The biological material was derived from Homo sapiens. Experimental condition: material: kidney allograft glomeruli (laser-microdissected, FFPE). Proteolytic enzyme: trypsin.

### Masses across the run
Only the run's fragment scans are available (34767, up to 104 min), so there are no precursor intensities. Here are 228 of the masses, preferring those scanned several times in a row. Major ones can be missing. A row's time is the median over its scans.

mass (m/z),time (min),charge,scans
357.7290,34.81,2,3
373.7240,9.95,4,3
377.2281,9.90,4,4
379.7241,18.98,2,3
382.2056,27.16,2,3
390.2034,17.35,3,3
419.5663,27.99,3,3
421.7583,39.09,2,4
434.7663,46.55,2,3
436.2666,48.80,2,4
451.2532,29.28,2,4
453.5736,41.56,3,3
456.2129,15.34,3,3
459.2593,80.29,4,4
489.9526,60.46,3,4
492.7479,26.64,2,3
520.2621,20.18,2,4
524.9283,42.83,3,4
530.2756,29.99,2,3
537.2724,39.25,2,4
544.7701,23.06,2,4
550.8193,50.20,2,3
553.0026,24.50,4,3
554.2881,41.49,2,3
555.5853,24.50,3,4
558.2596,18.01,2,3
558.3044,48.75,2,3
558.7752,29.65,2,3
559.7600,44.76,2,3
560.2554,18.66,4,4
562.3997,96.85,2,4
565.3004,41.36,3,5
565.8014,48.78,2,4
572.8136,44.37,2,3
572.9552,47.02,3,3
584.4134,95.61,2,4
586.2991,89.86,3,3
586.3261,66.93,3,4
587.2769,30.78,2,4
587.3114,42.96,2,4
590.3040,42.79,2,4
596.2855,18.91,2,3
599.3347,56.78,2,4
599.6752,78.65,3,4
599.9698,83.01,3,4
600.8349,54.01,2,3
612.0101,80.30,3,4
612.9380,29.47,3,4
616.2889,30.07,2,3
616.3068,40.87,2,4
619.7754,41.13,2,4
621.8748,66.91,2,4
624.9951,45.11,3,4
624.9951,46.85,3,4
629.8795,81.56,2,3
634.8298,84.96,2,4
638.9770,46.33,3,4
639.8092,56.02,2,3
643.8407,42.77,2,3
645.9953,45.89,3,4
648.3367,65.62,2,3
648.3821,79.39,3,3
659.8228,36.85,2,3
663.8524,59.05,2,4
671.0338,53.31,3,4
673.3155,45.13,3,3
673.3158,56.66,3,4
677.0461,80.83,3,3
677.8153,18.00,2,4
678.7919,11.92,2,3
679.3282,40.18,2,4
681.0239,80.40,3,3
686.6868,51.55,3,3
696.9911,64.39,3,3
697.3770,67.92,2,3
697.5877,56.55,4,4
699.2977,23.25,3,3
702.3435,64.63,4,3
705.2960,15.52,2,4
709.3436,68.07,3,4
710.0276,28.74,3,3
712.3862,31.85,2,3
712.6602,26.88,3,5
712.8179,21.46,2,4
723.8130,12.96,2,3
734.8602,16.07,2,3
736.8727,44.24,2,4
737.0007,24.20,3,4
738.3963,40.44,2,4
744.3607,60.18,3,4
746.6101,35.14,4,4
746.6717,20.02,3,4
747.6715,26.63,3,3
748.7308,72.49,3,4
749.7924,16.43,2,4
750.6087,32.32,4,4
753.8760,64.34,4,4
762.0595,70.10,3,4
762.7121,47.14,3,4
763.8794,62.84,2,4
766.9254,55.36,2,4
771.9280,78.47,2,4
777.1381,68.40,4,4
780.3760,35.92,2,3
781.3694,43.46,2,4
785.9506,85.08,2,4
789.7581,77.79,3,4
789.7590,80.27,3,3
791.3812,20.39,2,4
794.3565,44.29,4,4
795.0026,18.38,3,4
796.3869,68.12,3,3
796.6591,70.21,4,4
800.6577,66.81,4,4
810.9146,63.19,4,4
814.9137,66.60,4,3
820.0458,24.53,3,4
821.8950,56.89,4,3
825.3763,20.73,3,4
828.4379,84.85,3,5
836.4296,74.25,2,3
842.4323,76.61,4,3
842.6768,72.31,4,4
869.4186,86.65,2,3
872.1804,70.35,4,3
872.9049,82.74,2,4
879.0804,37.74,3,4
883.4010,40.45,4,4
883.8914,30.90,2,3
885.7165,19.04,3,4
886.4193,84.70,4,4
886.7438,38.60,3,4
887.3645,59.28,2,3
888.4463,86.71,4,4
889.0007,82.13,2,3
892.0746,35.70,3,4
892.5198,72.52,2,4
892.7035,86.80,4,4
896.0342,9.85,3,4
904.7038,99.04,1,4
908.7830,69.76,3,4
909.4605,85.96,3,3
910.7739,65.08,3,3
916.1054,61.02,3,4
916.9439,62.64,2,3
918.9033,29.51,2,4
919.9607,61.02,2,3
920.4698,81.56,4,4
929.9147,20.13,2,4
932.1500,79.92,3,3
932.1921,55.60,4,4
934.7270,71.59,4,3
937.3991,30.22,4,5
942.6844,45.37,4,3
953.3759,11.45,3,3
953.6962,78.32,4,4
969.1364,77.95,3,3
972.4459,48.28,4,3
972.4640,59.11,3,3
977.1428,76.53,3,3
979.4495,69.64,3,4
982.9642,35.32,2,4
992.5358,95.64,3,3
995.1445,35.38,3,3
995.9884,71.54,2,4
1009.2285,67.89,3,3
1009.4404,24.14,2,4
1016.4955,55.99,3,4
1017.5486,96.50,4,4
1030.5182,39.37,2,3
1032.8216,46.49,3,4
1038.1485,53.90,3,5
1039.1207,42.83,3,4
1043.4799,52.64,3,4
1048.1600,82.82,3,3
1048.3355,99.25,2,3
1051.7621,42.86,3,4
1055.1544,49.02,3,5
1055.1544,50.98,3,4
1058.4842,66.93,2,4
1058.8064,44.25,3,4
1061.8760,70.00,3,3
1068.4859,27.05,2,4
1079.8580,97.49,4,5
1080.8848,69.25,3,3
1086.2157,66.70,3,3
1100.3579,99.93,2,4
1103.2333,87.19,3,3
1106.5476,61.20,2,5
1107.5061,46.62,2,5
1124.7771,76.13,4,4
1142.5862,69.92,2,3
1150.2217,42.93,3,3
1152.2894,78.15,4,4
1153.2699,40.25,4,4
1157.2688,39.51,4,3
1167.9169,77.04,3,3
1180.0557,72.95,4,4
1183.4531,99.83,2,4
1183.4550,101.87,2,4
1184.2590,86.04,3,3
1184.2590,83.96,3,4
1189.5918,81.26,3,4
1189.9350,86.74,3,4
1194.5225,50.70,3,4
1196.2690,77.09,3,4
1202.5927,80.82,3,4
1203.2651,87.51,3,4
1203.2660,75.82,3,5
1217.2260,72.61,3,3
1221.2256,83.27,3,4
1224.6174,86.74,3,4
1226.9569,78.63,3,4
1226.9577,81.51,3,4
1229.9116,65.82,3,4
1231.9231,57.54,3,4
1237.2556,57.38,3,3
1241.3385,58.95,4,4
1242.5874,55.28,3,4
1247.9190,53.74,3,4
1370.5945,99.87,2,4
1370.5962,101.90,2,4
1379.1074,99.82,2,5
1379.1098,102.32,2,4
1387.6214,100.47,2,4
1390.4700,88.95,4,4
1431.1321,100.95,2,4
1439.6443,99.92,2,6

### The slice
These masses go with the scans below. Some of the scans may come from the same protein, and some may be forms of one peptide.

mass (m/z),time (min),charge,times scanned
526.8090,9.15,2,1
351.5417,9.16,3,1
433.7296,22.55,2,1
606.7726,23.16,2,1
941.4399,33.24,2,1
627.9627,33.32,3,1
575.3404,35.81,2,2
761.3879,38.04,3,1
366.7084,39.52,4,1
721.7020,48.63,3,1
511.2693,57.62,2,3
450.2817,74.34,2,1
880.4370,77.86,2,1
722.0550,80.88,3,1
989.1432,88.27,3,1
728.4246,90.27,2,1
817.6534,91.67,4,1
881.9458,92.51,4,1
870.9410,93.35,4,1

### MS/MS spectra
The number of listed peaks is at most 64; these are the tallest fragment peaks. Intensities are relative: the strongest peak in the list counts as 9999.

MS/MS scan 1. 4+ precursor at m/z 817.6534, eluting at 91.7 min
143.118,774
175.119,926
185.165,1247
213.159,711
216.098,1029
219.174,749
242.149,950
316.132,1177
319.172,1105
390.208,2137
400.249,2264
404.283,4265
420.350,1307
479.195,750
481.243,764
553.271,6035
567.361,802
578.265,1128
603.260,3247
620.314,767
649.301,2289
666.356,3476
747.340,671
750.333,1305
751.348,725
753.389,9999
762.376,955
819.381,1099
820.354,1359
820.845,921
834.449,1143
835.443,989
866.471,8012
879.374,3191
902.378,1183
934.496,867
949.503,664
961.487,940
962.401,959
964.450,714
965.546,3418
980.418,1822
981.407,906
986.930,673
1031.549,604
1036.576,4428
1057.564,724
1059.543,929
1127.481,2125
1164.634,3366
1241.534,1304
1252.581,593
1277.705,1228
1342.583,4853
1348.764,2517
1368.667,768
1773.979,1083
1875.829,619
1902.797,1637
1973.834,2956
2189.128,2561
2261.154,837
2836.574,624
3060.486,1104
Putative peptide: M(ox)TQIMFETFNVPAMYVAIQAVLSLYASGR (80%); or MTQIM(ox)FETFNVPAMYVAIQAVLSLYASGR (10%)
These differ only in where the modification sits.
Protein: Actin, alpha cardiac muscle 1 (ACTC1, P68032) (or a close relative)
Identified fragments (top candidate):
| m/z | ion |
|---|---|
| 175.119 | y1 |
| 319.172 | y3 |
| 390.208 | y4 |
| 553.271 | y5 |
| 666.356 | y6 |
| 753.389 | y7 |
| 866.471 | y8 |
| 965.546 | y9 |
| 1036.576 | y10 |
| 1164.634 | y11 |
| 1348.764 | y13 |
| 603.260 | b5-H2O |
| 750.333 | b6-H2O |
| 879.374 | b7-H2O |
| 980.418 | b8-H2O |
| 981.407 | b8-NH3 |
| 1127.481 | b9-H2O |
| 1241.534 | b10-H2O |
| 185.165 | internal-VL-CO |
| 213.159 | internal-VL |
| 216.098 | internal-ASG |
| 242.149 | internal-QI |

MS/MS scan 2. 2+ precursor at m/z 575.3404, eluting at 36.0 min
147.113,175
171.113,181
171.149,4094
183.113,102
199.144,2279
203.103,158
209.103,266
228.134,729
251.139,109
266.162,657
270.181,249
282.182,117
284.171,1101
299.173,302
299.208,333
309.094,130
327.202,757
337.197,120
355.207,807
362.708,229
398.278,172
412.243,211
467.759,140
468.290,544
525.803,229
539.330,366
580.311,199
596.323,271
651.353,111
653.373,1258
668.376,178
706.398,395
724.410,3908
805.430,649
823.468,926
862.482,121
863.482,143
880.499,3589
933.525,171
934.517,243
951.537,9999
Putative peptide: VVAGVANALAHK (99%)
Protein: Hemoglobin subunit beta (HBB, P68871) (or a close relative)
Identified fragments:
| m/z | ion |
|---|---|
| 147.113 | y1 |
| 284.171 | y2 |
| 355.207 | y3 |
| 468.290 | y4 |
| 539.330 | y5 |
| 653.373 | y6 |
| 724.410 | y7 |
| 362.708 | y7++ |
| 412.243 | y8++ |
| 880.499 | y9 |
| 951.537 | y10 |
| 525.803 | y11++ |
| 199.144 | b2 |
| 270.181 | b3 |
| 327.202 | b4 |
| 266.162 | y2-H2O |
| 337.197 | y3-H2O |
| 934.517 | y10-NH3 |
| 467.759 | y10-NH3++ |
| 171.149 | a2 |
| 299.208 | a4 |
| 171.113 | internal-VA |
| 209.103 | internal-AH |
| 228.134 | internal-VAG |
| 299.173 | internal-NAL |

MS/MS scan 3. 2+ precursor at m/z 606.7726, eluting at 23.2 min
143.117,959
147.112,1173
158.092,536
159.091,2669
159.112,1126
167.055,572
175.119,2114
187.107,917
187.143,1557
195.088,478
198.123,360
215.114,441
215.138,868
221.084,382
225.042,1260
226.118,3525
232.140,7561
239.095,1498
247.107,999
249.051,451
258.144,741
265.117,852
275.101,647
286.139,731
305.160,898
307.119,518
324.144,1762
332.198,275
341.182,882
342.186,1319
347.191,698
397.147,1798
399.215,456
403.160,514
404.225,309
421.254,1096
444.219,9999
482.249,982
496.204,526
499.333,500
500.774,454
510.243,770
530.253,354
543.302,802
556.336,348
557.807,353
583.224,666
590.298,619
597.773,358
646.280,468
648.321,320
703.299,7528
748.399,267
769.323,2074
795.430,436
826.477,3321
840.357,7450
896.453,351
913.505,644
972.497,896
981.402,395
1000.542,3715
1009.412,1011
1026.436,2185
Putative peptide: SVWHGSDPN(deam)GR (99%)
Protein: Collagen alpha-1(XVIII) chain (COL18A1, P39060)
Identified fragments:
| m/z | ion |
|---|---|
| 175.119 | y1 |
| 232.140 | y2 |
| 444.219 | y4 |
| 646.280 | y6 |
| 703.299 | y7 |
| 840.357 | y8 |
| 1026.436 | y9 |
| 187.107 | b2 |
| 510.243 | b4 |
| 769.323 | b7 |
| 981.402 | b9 |
| 158.092 | y1-NH3 |
| 215.114 | y2-NH3 |
| 1009.412 | y9-NH3 |
| 159.112 | a2 |
| 482.249 | a4 |
| 597.773 | prec-H2O++ |
| 195.088 | internal-HG |
| 324.144 | internal-WH |
| 397.147 | internal-HGSD |
| 159.091 | Imm-W |

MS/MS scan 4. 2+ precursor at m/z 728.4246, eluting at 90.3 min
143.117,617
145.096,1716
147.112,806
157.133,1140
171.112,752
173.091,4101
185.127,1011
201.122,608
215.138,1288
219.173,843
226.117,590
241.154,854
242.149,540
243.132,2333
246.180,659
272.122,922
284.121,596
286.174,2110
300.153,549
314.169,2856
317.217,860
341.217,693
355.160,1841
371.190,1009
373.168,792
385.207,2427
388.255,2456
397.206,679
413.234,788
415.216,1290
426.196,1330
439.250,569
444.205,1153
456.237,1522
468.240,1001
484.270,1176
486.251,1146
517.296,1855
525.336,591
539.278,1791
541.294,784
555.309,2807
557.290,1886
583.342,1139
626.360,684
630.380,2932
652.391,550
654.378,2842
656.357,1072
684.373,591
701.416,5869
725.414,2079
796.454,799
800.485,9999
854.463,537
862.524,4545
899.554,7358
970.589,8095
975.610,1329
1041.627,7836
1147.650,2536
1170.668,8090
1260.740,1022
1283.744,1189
Putative peptide: EVSVAAVVRWIAR (70%); or something else (30%)
Protein: Codanin-1 (CDAN1, Q8IWY9), if the peptide is right
Identified fragments:
| m/z | ion |
|---|---|
| 701.416 | y5 |
| 800.485 | y6 |
| 899.554 | y7 |
| 970.589 | y8 |
| 1041.627 | y9 |
| 415.216 | b4 |
| 486.251 | b5 |
| 557.290 | b6 |
| 656.357 | b7 |
| 397.206 | b4-H2O |
| 468.240 | b5-H2O |
| 539.278 | b6-H2O |
| 201.122 | a2 |
| 242.149 | internal-VAA |
| 286.174 | internal-VSV |
| 341.217 | internal-VAAV |

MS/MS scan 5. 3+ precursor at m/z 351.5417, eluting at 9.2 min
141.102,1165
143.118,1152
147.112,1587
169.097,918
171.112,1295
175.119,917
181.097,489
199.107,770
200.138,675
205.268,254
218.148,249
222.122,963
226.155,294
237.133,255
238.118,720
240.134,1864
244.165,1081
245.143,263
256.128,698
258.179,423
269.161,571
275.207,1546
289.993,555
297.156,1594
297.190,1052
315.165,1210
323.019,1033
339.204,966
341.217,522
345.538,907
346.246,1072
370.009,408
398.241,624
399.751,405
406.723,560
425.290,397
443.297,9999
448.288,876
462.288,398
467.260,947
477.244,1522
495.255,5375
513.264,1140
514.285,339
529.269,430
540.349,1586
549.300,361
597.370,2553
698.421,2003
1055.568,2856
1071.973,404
Putative peptide: EKPTGPPAKK (99%)
Protein: Allograft inflammatory factor 1 (AIF1, P55008)
Identified fragments:
| m/z | ion |
|---|---|
| 147.112 | y1 |
| 275.207 | y2 |
| 346.246 | y3 |
| 443.297 | y4 |
| 540.349 | y5 |
| 597.370 | y6 |
| 698.421 | y7 |
| 398.241 | y8++ |
| 462.288 | y9++ |
| 513.264 | b5 |
| 258.179 | y2-NH3 |
| 425.290 | y4-H2O |
| 240.134 | b2-H2O |
| 169.097 | b3-H2O++ |
| 495.255 | b5-H2O |
| 345.538 | prec-H2O+++ |
| 171.112 | internal-PT-CO |
| 181.097 | internal-PT-H2O |
| 199.107 | internal-PT |
| 200.138 | internal-AK |
| 226.155 | internal-KP |
| 238.118 | internal-PTG-H2O |
| 256.128 | internal-PTG |
| 297.190 | internal-PAK |

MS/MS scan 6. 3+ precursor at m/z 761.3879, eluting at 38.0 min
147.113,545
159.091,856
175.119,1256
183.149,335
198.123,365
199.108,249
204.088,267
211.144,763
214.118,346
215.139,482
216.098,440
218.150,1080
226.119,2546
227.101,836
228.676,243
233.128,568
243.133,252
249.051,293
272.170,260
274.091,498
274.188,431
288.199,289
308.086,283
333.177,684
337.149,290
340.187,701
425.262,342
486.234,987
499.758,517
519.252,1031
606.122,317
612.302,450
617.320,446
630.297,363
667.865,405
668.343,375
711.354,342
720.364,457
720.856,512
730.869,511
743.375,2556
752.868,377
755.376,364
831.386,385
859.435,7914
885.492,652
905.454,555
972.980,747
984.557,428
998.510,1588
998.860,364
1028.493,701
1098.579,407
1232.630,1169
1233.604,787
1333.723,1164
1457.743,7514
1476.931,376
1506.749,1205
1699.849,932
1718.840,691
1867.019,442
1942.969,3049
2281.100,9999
Putative peptide: LPEPQPYPGAPHHSSYVHLR (99%)
Protein: Collagen alpha-1(XVIII) chain (COL18A1, P39060)
Identified fragments:
| m/z | ion |
|---|---|
| 175.119 | y1 |
| 288.199 | y2 |
| 425.262 | y3 |
| 998.510 | y8 |
| 499.758 | y8++ |
| 1232.630 | y10 |
| 1457.743 | y13 |
| 859.435 | y15++ |
| 1942.969 | y17 |
| 211.144 | b2 |
| 340.187 | b3 |
| 711.354 | b13++ |
| 720.364 | y13-H2O++ |
| 720.856 | y13-NH3++ |
| 1699.849 | y15-H2O |
| 183.149 | a2 |
| 755.376 | prec-H2O+++ |
| 198.123 | internal-PQ-CO |
| 199.108 | internal-PE-CO |
| 226.119 | internal-PQ |
| 227.101 | internal-PE |
| 486.234 | internal-PQPY |

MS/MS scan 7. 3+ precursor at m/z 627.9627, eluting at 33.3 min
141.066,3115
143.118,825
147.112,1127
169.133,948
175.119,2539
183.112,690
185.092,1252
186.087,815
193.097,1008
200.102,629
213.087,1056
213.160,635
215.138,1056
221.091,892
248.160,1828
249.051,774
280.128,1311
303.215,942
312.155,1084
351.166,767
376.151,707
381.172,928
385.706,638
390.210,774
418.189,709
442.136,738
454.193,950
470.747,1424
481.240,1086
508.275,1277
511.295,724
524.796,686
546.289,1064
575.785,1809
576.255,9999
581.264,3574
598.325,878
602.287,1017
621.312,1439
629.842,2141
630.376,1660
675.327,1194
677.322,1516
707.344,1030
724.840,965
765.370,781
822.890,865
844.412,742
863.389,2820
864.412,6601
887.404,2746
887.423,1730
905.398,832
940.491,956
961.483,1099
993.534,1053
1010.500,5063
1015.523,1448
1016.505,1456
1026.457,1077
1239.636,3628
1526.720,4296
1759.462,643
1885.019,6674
Putative peptide: GQP(ox)GP(ox)P(ox)GPQGPP(ox)GIGYEGR (30%); or something else (70%)
Protein: Collagen alpha-1(XVIII) chain (COL18A1, P39060), if the peptide is right
Identified fragments:
| m/z | ion |
|---|---|
| 175.119 | y1 |
| 581.264 | y5 |
| 864.412 | y8 |
| 961.483 | y9 |
| 481.240 | y9++ |
| 707.344 | y14++ |
| 1526.720 | y15 |
| 186.087 | b2 |
| 677.322 | y6-NH3 |
| 454.193 | internal-P(ox)GP(ox)P(ox)G |

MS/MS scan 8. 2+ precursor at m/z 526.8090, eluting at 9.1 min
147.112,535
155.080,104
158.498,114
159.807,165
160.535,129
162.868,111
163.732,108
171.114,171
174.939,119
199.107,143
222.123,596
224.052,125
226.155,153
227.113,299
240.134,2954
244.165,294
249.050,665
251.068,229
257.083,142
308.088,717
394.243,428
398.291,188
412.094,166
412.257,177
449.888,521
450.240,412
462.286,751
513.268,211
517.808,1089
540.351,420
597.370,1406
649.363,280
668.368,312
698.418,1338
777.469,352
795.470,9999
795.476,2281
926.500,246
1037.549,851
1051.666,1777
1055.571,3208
Same neutral mass as scan 5, at another charge and at about the same time. Recurring here: that scan's b5, y1, y5, y6, y7 and y9++.
Putative peptide: EKPTGPPAKK (99%)
Protein: Allograft inflammatory factor 1 (AIF1, P55008)
Identified fragments:
| m/z | ion |
|---|---|
| 147.112 | y1 |
| 540.351 | y5 |
| 597.370 | y6 |
| 698.418 | y7 |
| 795.470 | y8 |
| 462.286 | y9++ |
| 513.268 | b5 |
| 240.134 | b2-H2O |
| 155.080 | internal-GP |
| 171.114 | internal-PT-CO |
| 199.107 | internal-PT |
| 226.155 | internal-KP |
| 394.243 | internal-PPAK |

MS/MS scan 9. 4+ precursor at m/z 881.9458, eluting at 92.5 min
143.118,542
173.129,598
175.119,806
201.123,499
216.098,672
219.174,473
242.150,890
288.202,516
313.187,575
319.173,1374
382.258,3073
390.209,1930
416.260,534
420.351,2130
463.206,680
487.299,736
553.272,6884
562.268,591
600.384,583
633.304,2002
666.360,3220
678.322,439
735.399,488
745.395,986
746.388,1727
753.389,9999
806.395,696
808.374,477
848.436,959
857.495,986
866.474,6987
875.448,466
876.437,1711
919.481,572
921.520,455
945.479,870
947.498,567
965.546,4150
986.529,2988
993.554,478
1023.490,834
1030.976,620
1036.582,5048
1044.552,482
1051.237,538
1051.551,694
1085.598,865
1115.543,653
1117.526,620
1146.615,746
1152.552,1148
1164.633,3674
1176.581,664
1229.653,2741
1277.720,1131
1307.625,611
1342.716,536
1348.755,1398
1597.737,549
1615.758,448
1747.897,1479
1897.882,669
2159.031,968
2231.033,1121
Putative peptide: EKMTQIM(ox)FETFNVPAMYVAIQAVLSLYASGR (55%); or EKM(ox)TQIMFETFNVPAMYVAIQAVLSLYASGR (30%)
These differ only in where the modification sits.
Protein: Actin, alpha cardiac muscle 1 (ACTC1, P68032) (or a close relative)
Identified fragments (top candidate):
| m/z | ion |
|---|---|
| 175.119 | y1 |
| 319.173 | y3 |
| 390.209 | y4 |
| 553.272 | y5 |
| 666.360 | y6 |
| 753.389 | y7 |
| 866.474 | y8 |
| 965.546 | y9 |
| 1036.582 | y10 |
| 1164.633 | y11 |
| 1277.720 | y12 |
| 1348.755 | y13 |
| 1615.758 | b13 |
| 808.374 | b13++ |
| 1146.615 | y11-H2O |
| 1597.737 | b13-H2O |
| 2231.033 | b19-NH3 |
| 173.129 | internal-LS-CO |
| 201.123 | internal-LS |
| 216.098 | internal-ASG |
| 242.150 | internal-QI |
| 313.187 | internal-AIQ |
| 562.268 | internal-PAMYV |
| 633.304 | internal-PAMYVA |

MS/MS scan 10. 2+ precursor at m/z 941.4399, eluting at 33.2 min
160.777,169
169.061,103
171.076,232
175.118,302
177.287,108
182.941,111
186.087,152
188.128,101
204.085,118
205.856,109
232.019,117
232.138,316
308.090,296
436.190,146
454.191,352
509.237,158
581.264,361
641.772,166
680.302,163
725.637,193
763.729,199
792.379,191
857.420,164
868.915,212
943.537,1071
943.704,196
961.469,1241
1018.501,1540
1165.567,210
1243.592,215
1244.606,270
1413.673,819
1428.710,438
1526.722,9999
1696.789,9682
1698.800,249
Putative peptide: GQP(ox)GP(ox)P(ox)GPQGPP(ox)GIGYEGR (70%); or something else (30%)
Protein: Collagen alpha-1(XVIII) chain (COL18A1, P39060), if the peptide is right
Identified fragments:
| m/z | ion |
|---|---|
| 175.118 | y1 |
| 232.138 | y2 |
| 581.264 | y5 |
| 961.469 | y9 |
| 1018.501 | y10 |
| 1243.592 | y12 |
| 1413.673 | y14 |
| 1526.722 | y15 |
| 792.379 | y16++ |
| 1696.789 | y17 |
| 186.087 | b2 |
| 169.061 | b2-NH3 |
| 171.076 | internal-P(ox)G |
| 454.191 | internal-P(ox)GP(ox)P(ox)G |
| 509.237 | internal-P(ox)P(ox)GPQ |

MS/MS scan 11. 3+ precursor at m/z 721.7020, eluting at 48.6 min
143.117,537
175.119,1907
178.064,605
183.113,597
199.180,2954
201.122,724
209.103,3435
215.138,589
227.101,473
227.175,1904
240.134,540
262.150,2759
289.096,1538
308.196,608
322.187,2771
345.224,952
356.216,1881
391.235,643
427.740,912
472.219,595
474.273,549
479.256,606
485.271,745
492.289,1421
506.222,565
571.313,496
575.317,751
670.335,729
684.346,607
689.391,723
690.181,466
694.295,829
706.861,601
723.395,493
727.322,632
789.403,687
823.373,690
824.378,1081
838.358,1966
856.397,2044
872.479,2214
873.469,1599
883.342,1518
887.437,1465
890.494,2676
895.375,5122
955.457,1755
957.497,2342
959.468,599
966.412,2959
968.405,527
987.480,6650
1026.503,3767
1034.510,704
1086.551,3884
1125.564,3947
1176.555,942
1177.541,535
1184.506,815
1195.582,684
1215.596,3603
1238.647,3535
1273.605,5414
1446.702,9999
Putative peptide: LP(ox)APPPVTTPPLAGGSSTEDSR (10%); or LPAP(ox)PPVTTPPLAGGSSTEDSR (10%); or LPAPP(ox)PVTTPPLAGGSSTEDSR (10%); or something else (70%)
These differ only in where the modification sits.
Protein: Collagen alpha-1(XVIII) chain (COL18A1, P39060), if the peptide is right
Identified fragments (top candidate):
| m/z | ion |
|---|---|
| 175.119 | y1 |
| 262.150 | y2 |
| 506.222 | y4 |
| 694.295 | y6 |
| 838.358 | y8 |
| 895.375 | y9 |
| 966.412 | y10 |
| 1176.555 | y12 |
| 1273.605 | y13 |
| 492.289 | b5 |
| 890.494 | b9 |
| 474.273 | b5-H2O |
| 571.313 | b6-H2O |
| 872.479 | b9-H2O |
| 308.196 | internal-PPL |
| 391.235 | internal-PPPV |
| 575.317 | internal-P(ox)APPPV |

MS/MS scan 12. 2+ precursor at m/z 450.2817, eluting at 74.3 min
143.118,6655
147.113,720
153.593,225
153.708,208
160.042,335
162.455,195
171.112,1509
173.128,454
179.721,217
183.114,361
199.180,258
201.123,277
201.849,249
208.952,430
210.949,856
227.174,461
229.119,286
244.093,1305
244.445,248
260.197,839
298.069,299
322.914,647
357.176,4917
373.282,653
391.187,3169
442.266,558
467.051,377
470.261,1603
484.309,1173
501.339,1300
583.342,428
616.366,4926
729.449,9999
Putative peptide: AVLQDIIK (50%); or AVLDQIIK (45%)
Two adjacent residues could be the other way round.
Protein: Probable methyltransferase-like protein 25 (METTL25, Q8N6Q8), if the peptide is right
Identified fragments (top candidate):
| m/z | ion |
|---|---|
| 147.113 | y1 |
| 260.197 | y2 |
| 373.282 | y3 |
| 616.366 | y5 |
| 729.449 | y6 |
| 171.112 | b2 |
| 143.118 | a2 |
| 199.180 | internal-II-CO |
| 201.123 | internal-DI-CO |
| 227.174 | internal-II |
| 229.119 | internal-DI |
| 244.093 | internal-QD |
| 357.176 | internal-LQD |
| 470.261 | internal-LQDI |

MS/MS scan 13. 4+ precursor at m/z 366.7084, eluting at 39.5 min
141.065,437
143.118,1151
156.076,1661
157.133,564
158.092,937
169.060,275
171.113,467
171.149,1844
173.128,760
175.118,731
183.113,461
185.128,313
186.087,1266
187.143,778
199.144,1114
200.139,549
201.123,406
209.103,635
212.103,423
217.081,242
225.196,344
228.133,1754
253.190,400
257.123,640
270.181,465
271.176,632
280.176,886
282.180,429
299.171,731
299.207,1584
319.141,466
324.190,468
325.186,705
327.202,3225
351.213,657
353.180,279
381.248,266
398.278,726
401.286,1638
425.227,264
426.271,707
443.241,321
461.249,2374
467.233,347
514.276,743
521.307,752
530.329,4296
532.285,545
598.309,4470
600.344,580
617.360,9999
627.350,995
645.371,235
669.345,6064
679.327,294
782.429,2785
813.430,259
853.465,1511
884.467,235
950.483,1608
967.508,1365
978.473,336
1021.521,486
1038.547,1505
Relative to scan 2, the neutral mass is about 314.14 Da heavier. The peaks in common include scan 2's b2, b3 and b4. Moved by the same mass: scan 2's y1 to 461.249 (y3 here), y2 to 598.309 (y4 here), y3 to 669.345 (y5 here), y4 to 782.429 (y6 here), y5 to 853.465 (y7 here).
Putative peptide: VVAGVANALAHK(me)YH (90%)
Protein: Hemoglobin subunit beta (HBB, P68871) (or a close relative)
Identified fragments:
| m/z | ion |
|---|---|
| 156.076 | y1 |
| 319.141 | y2 |
| 461.249 | y3 |
| 598.309 | y4 |
| 669.345 | y5 |
| 782.429 | y6 |
| 853.465 | y7 |
| 967.508 | y8 |
| 1038.547 | y9 |
| 199.144 | b2 |
| 270.181 | b3 |
| 327.202 | b4 |
| 426.271 | b5 |
| 443.241 | y3-H2O |
| 950.483 | y8-NH3 |
| 1021.521 | y9-NH3 |
| 171.149 | a2 |
| 299.207 | a4 |
| 398.278 | a5 |
| 143.118 | internal-VA-CO |
| 157.133 | internal-AL-CO |
| 158.092 | internal-AN-CO |
| 171.113 | internal-VA |
| 185.128 | internal-AL |
| 186.087 | internal-AN |
| 209.103 | internal-AH |
| 228.133 | internal-VAG |
| 257.123 | internal-ANA |
| 280.176 | internal-HK(me) |
| 299.171 | internal-NAL |
| 351.213 | internal-AHK(me) |
| 514.276 | internal-AHK(me)Y |

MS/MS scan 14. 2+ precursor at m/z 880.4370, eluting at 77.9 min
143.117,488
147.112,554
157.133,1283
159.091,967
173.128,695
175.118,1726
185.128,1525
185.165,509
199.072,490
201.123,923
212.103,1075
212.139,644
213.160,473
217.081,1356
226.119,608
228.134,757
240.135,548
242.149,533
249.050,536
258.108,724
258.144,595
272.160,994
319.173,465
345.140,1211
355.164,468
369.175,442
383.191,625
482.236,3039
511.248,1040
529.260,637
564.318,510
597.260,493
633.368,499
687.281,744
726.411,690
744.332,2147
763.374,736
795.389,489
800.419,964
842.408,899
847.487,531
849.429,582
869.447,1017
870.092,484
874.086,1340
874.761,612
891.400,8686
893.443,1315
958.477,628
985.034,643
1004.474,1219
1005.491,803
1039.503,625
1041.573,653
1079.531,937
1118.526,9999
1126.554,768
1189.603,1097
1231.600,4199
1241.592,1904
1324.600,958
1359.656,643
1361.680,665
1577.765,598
Putative peptide: ALSEQINIFFDYSGR (99%)
Protein: Cytoplasmic dynein 1 intermediate chain 2 (DYNC1I2, Q13409)
Identified fragments:
| m/z | ion |
|---|---|
| 175.118 | y1 |
| 319.173 | y3 |
| 482.236 | y4 |
| 597.260 | y5 |
| 744.332 | y6 |
| 891.400 | y7 |
| 1004.474 | y8 |
| 1118.526 | y9 |
| 1231.600 | y10 |
| 1359.656 | y11 |
| 185.128 | b2 |
| 272.160 | b3 |
| 529.260 | b5 |
| 383.191 | b4-H2O |
| 511.248 | b5-H2O |
| 157.133 | a2 |
| 173.128 | internal-LS-CO |
| 199.072 | internal-SE-H2O |
| 201.123 | internal-LS |
| 217.081 | internal-SE |
| 228.134 | internal-IN |
| 242.149 | internal-QI |
| 258.108 | internal-EQ |
| 345.140 | internal-SEQ |

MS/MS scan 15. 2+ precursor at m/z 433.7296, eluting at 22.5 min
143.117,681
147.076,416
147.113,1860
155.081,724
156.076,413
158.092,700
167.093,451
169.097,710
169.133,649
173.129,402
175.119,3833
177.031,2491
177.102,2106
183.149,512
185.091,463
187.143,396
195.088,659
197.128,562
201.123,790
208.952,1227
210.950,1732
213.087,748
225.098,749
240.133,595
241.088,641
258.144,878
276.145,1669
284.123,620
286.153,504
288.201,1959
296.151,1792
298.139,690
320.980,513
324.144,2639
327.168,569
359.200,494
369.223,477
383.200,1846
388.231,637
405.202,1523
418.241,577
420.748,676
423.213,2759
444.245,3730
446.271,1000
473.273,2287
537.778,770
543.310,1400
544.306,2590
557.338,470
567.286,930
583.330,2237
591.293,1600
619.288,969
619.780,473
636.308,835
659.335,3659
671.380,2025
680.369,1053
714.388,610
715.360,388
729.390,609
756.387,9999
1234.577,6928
Putative peptide: HWVPAEK (99%)
Protein: Dysferlin (DYSF, O75923)
Identified fragments:
| m/z | ion |
|---|---|
| 147.113 | y1 |
| 444.245 | y4 |
| 543.310 | y5 |
| 729.390 | y6 |
| 324.144 | b2 |
| 423.213 | b3 |
| 591.293 | b5 |
| 296.151 | b5++ |
| 258.144 | y2-H2O |
| 405.202 | b3-H2O |
| 298.139 | internal-PAE |

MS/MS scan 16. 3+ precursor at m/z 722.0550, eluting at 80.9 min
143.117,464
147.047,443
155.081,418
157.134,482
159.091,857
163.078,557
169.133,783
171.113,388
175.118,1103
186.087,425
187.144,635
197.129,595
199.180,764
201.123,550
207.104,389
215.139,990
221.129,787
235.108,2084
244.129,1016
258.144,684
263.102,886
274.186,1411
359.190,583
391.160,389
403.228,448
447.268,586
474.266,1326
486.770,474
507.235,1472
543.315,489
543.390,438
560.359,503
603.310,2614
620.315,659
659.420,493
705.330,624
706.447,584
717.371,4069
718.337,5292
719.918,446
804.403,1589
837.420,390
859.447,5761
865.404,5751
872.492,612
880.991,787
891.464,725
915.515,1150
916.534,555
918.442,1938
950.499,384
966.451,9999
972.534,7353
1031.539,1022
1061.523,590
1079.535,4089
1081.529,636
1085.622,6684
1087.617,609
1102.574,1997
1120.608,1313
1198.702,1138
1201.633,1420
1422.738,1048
Putative peptide: VTFATTNSSGIILAALGGDVEK (90%)
Protein: Laminin subunit alpha-1 (LAMA1, P25391)
Identified fragments:
| m/z | ion |
|---|---|
| 717.371 | y7 |
| 359.190 | y7++ |
| 859.447 | y9 |
| 972.534 | y10 |
| 486.770 | y10++ |
| 1085.622 | y11 |
| 543.315 | y11++ |
| 1198.702 | y12 |
| 201.123 | b2 |
| 966.451 | b10 |
| 1079.535 | b11 |
| 258.144 | y2-H2O |
| 603.310 | b6-H2O |
| 718.337 | b7-NH3 |
| 1061.523 | b11-H2O |
| 143.117 | internal-GI-CO |
| 171.113 | internal-GI |

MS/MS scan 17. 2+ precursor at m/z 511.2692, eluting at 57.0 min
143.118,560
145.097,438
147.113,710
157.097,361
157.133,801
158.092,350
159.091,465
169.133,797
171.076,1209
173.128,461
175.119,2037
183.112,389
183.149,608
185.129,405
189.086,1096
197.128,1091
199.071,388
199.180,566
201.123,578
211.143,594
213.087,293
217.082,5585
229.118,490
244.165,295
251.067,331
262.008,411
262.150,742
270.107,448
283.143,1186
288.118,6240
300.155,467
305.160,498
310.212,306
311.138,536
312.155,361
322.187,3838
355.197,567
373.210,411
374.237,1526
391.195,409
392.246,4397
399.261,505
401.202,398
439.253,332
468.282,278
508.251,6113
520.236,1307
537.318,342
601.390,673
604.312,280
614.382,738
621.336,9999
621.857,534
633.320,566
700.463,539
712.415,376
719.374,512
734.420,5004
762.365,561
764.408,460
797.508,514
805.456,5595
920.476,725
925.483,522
Putative peptide: TDALLGEFR (99%)
Protein: Dysferlin (DYSF, O75923)
Identified fragments:
| m/z | ion |
|---|---|
| 175.119 | y1 |
| 322.187 | y2 |
| 508.251 | y4 |
| 621.336 | y5 |
| 734.420 | y6 |
| 805.456 | y7 |
| 920.476 | y8 |
| 217.082 | b2 |
| 288.118 | b3 |
| 401.202 | b4 |
| 158.092 | y1-NH3 |
| 305.160 | y2-NH3 |
| 604.312 | y5-NH3 |
| 199.071 | b2-H2O |
| 270.107 | b3-H2O |
| 189.086 | a2 |
| 373.210 | a4 |
| 157.133 | internal-AL-CO |
| 185.129 | internal-AL |
| 300.155 | internal-DAL |

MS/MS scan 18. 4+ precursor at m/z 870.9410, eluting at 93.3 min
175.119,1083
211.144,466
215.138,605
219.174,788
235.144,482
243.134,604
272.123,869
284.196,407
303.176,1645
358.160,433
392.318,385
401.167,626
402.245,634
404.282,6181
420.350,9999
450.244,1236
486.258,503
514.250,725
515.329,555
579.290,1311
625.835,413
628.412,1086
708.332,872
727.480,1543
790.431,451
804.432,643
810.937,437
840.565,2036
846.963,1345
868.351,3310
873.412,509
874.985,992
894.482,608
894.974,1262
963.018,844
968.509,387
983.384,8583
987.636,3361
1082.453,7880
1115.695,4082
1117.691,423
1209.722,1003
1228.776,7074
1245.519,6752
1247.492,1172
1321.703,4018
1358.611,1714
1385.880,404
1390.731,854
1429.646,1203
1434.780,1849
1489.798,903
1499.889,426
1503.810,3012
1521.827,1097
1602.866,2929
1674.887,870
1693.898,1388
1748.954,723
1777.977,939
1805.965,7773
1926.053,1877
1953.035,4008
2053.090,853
Putative peptide: LPAFVGQWTHLALSVAGGFVALYVDC(cam)EEFQR (99%)
Protein: Collagen alpha-1(XVIII) chain (COL18A1, P39060)
Identified fragments:
| m/z | ion |
|---|---|
| 175.119 | y1 |
| 303.176 | y2 |
| 450.244 | y3 |
| 579.290 | y4 |
| 708.332 | y5 |
| 868.351 | y6 |
| 983.384 | y7 |
| 1082.453 | y8 |
| 1245.519 | y9 |
| 1358.611 | y10 |
| 1429.646 | y11 |
| 211.144 | b2 |
| 625.835 | b11++ |
| 1321.703 | b12 |
| 1434.780 | b13 |
| 1521.827 | b14 |
| 810.937 | b15++ |
| 1748.954 | b17 |
| 874.985 | b17++ |
| 1805.965 | b18 |
| 1953.035 | b19 |
| 1503.810 | b14-H2O |
| 1602.866 | b15-H2O |
| 1674.887 | b16-NH3 |
| 894.482 | b18-H2O++ |
| 894.974 | b18-NH3++ |
| 968.509 | b19-NH3++ |
| 1777.977 | a18 |
| 284.196 | internal-VAL |
Likely co-fragmented peptide: IEDGVLQFLVLLVAGR, charge 2, m/z 871.51; its peaks: b2 243.134, b3 358.160, y4 402.245, b5 514.250, y5 515.329, y6 628.412, y7 727.480, y8 840.565, y9 987.636, y10 1115.695, y11 1228.776, y14 1499.889

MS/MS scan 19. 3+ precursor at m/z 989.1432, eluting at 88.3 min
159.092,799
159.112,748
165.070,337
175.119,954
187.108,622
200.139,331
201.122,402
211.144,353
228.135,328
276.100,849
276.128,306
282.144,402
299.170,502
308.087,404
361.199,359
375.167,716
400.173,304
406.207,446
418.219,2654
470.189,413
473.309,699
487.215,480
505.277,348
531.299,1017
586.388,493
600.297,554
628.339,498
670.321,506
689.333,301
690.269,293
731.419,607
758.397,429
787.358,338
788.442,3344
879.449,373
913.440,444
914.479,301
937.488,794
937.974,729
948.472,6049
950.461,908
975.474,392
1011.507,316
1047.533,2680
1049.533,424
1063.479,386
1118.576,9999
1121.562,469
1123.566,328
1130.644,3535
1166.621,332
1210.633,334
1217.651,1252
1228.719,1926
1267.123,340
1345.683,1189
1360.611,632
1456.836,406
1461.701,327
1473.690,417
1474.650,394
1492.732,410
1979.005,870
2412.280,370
Putative peptide: ISGNLDSPEGGFDAIM(ox)QVAVC(cam)GSLIGWR (90%); or ISGNDLSPEGGFDAIM(ox)QVAVC(cam)GSLIGWR (5%)
Two adjacent residues could be the other way round.
Protein: Integrin beta-1 (ITGB1, P05556)
Identified fragments (top candidate):
| m/z | ion |
|---|---|
| 175.119 | y1 |
| 361.199 | y2 |
| 418.219 | y3 |
| 531.299 | y4 |
| 731.419 | y6 |
| 788.442 | y7 |
| 948.472 | y8 |
| 1047.533 | y9 |
| 1118.576 | y10 |
| 1217.651 | y11 |
| 1345.683 | y12 |
| 1492.732 | y13 |
| 201.122 | b2 |
| 600.297 | b6 |
| 913.440 | b9 |
| 1360.611 | b14 |
| 1473.690 | b15 |
| 200.139 | internal-NL-CO |
| 228.135 | internal-NL |
| 276.100 | internal-M(ox)Q |
| 299.170 | internal-QVA |
| 375.167 | internal-M(ox)QV |
| 159.092 | Imm-W |

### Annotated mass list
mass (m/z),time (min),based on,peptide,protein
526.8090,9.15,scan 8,EKPTGPPAKK,AIF1
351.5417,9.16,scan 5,EKPTGPPAKK,AIF1
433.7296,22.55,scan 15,HWVPAEK,DYSF
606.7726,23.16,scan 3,SVWHGSDPN(deam)GR,COL18A1
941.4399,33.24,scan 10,GQP(ox)GP(ox)P(ox)GPQGPP(ox)GIGYEGR (uncertain),"COL18A1, if the peptide is right"
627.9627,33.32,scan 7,GQP(ox)GP(ox)P(ox)GPQGPP(ox)GIGYEGR (only a guess),"COL18A1, if the peptide is right"
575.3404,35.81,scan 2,VVAGVANALAHK,HBB (or a close relative)
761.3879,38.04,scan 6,LPEPQPYPGAPHHSSYVHLR,COL18A1
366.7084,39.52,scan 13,VVAGVANALAHK(me)YH,HBB (or a close relative)
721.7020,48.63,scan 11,LP(ox)APPPVTTPPLAGGSSTEDSR (only a guess),"COL18A1, if the peptide is right"
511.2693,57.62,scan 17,TDALLGEFR,DYSF
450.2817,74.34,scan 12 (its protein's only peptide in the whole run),AVLQDIIK (uncertain),"METTL25, if the peptide is right (rests on one peptide)"
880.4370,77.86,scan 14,ALSEQINIFFDYSGR,DYNC1I2
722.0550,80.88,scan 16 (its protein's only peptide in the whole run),VTFATTNSSGIILAALGGDVEK,LAMA1 (rests on one peptide)
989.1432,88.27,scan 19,ISGNLDSPEGGFDAIM(ox)QVAVC(cam)GSLIGWR,ITGB1
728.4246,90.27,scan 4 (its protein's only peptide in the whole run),EVSVAAVVRWIAR (uncertain),"CDAN1, if the peptide is right (rests on one peptide)"
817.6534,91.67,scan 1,M(ox)TQIMFETFNVPAMYVAIQAVLSLYASGR (site uncertain),ACTC1 (or a close relative)
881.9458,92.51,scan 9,EKMTQIM(ox)FETFNVPAMYVAIQAVLSLYASGR (site uncertain),ACTC1 (or a close relative)
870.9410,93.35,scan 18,LPAFVGQWTHLALSVAGGFVALYVDC(cam)EEFQR,COL18A1

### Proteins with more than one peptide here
- Scans 1 and 9: 2 peptides of Actin, alpha cardiac muscle 1 (ACTC1, P68032). These scans cover residues 119-149 of its 377 residues. Each could also come from a close relative.
- Scans 2 and 13: 2 peptides of Hemoglobin subunit beta (HBB, P68871). These scans cover residues 134-147 of its 147 residues. Each could also come from a close relative.
- Scans 3, 6 and 18: 3 peptides of Collagen alpha-1(XVIII) chain (COL18A1, P39060). These scans cover residues 570-600, 1543-1562 and 1689-1699 of its 1754 residues. Scans 7, 10 and 11 may belong here too.
- Scans 15 and 17: 2 peptides of Dysferlin (DYSF, O75923). These scans cover residues 294-302 and 1026-1032 of its 2080 residues.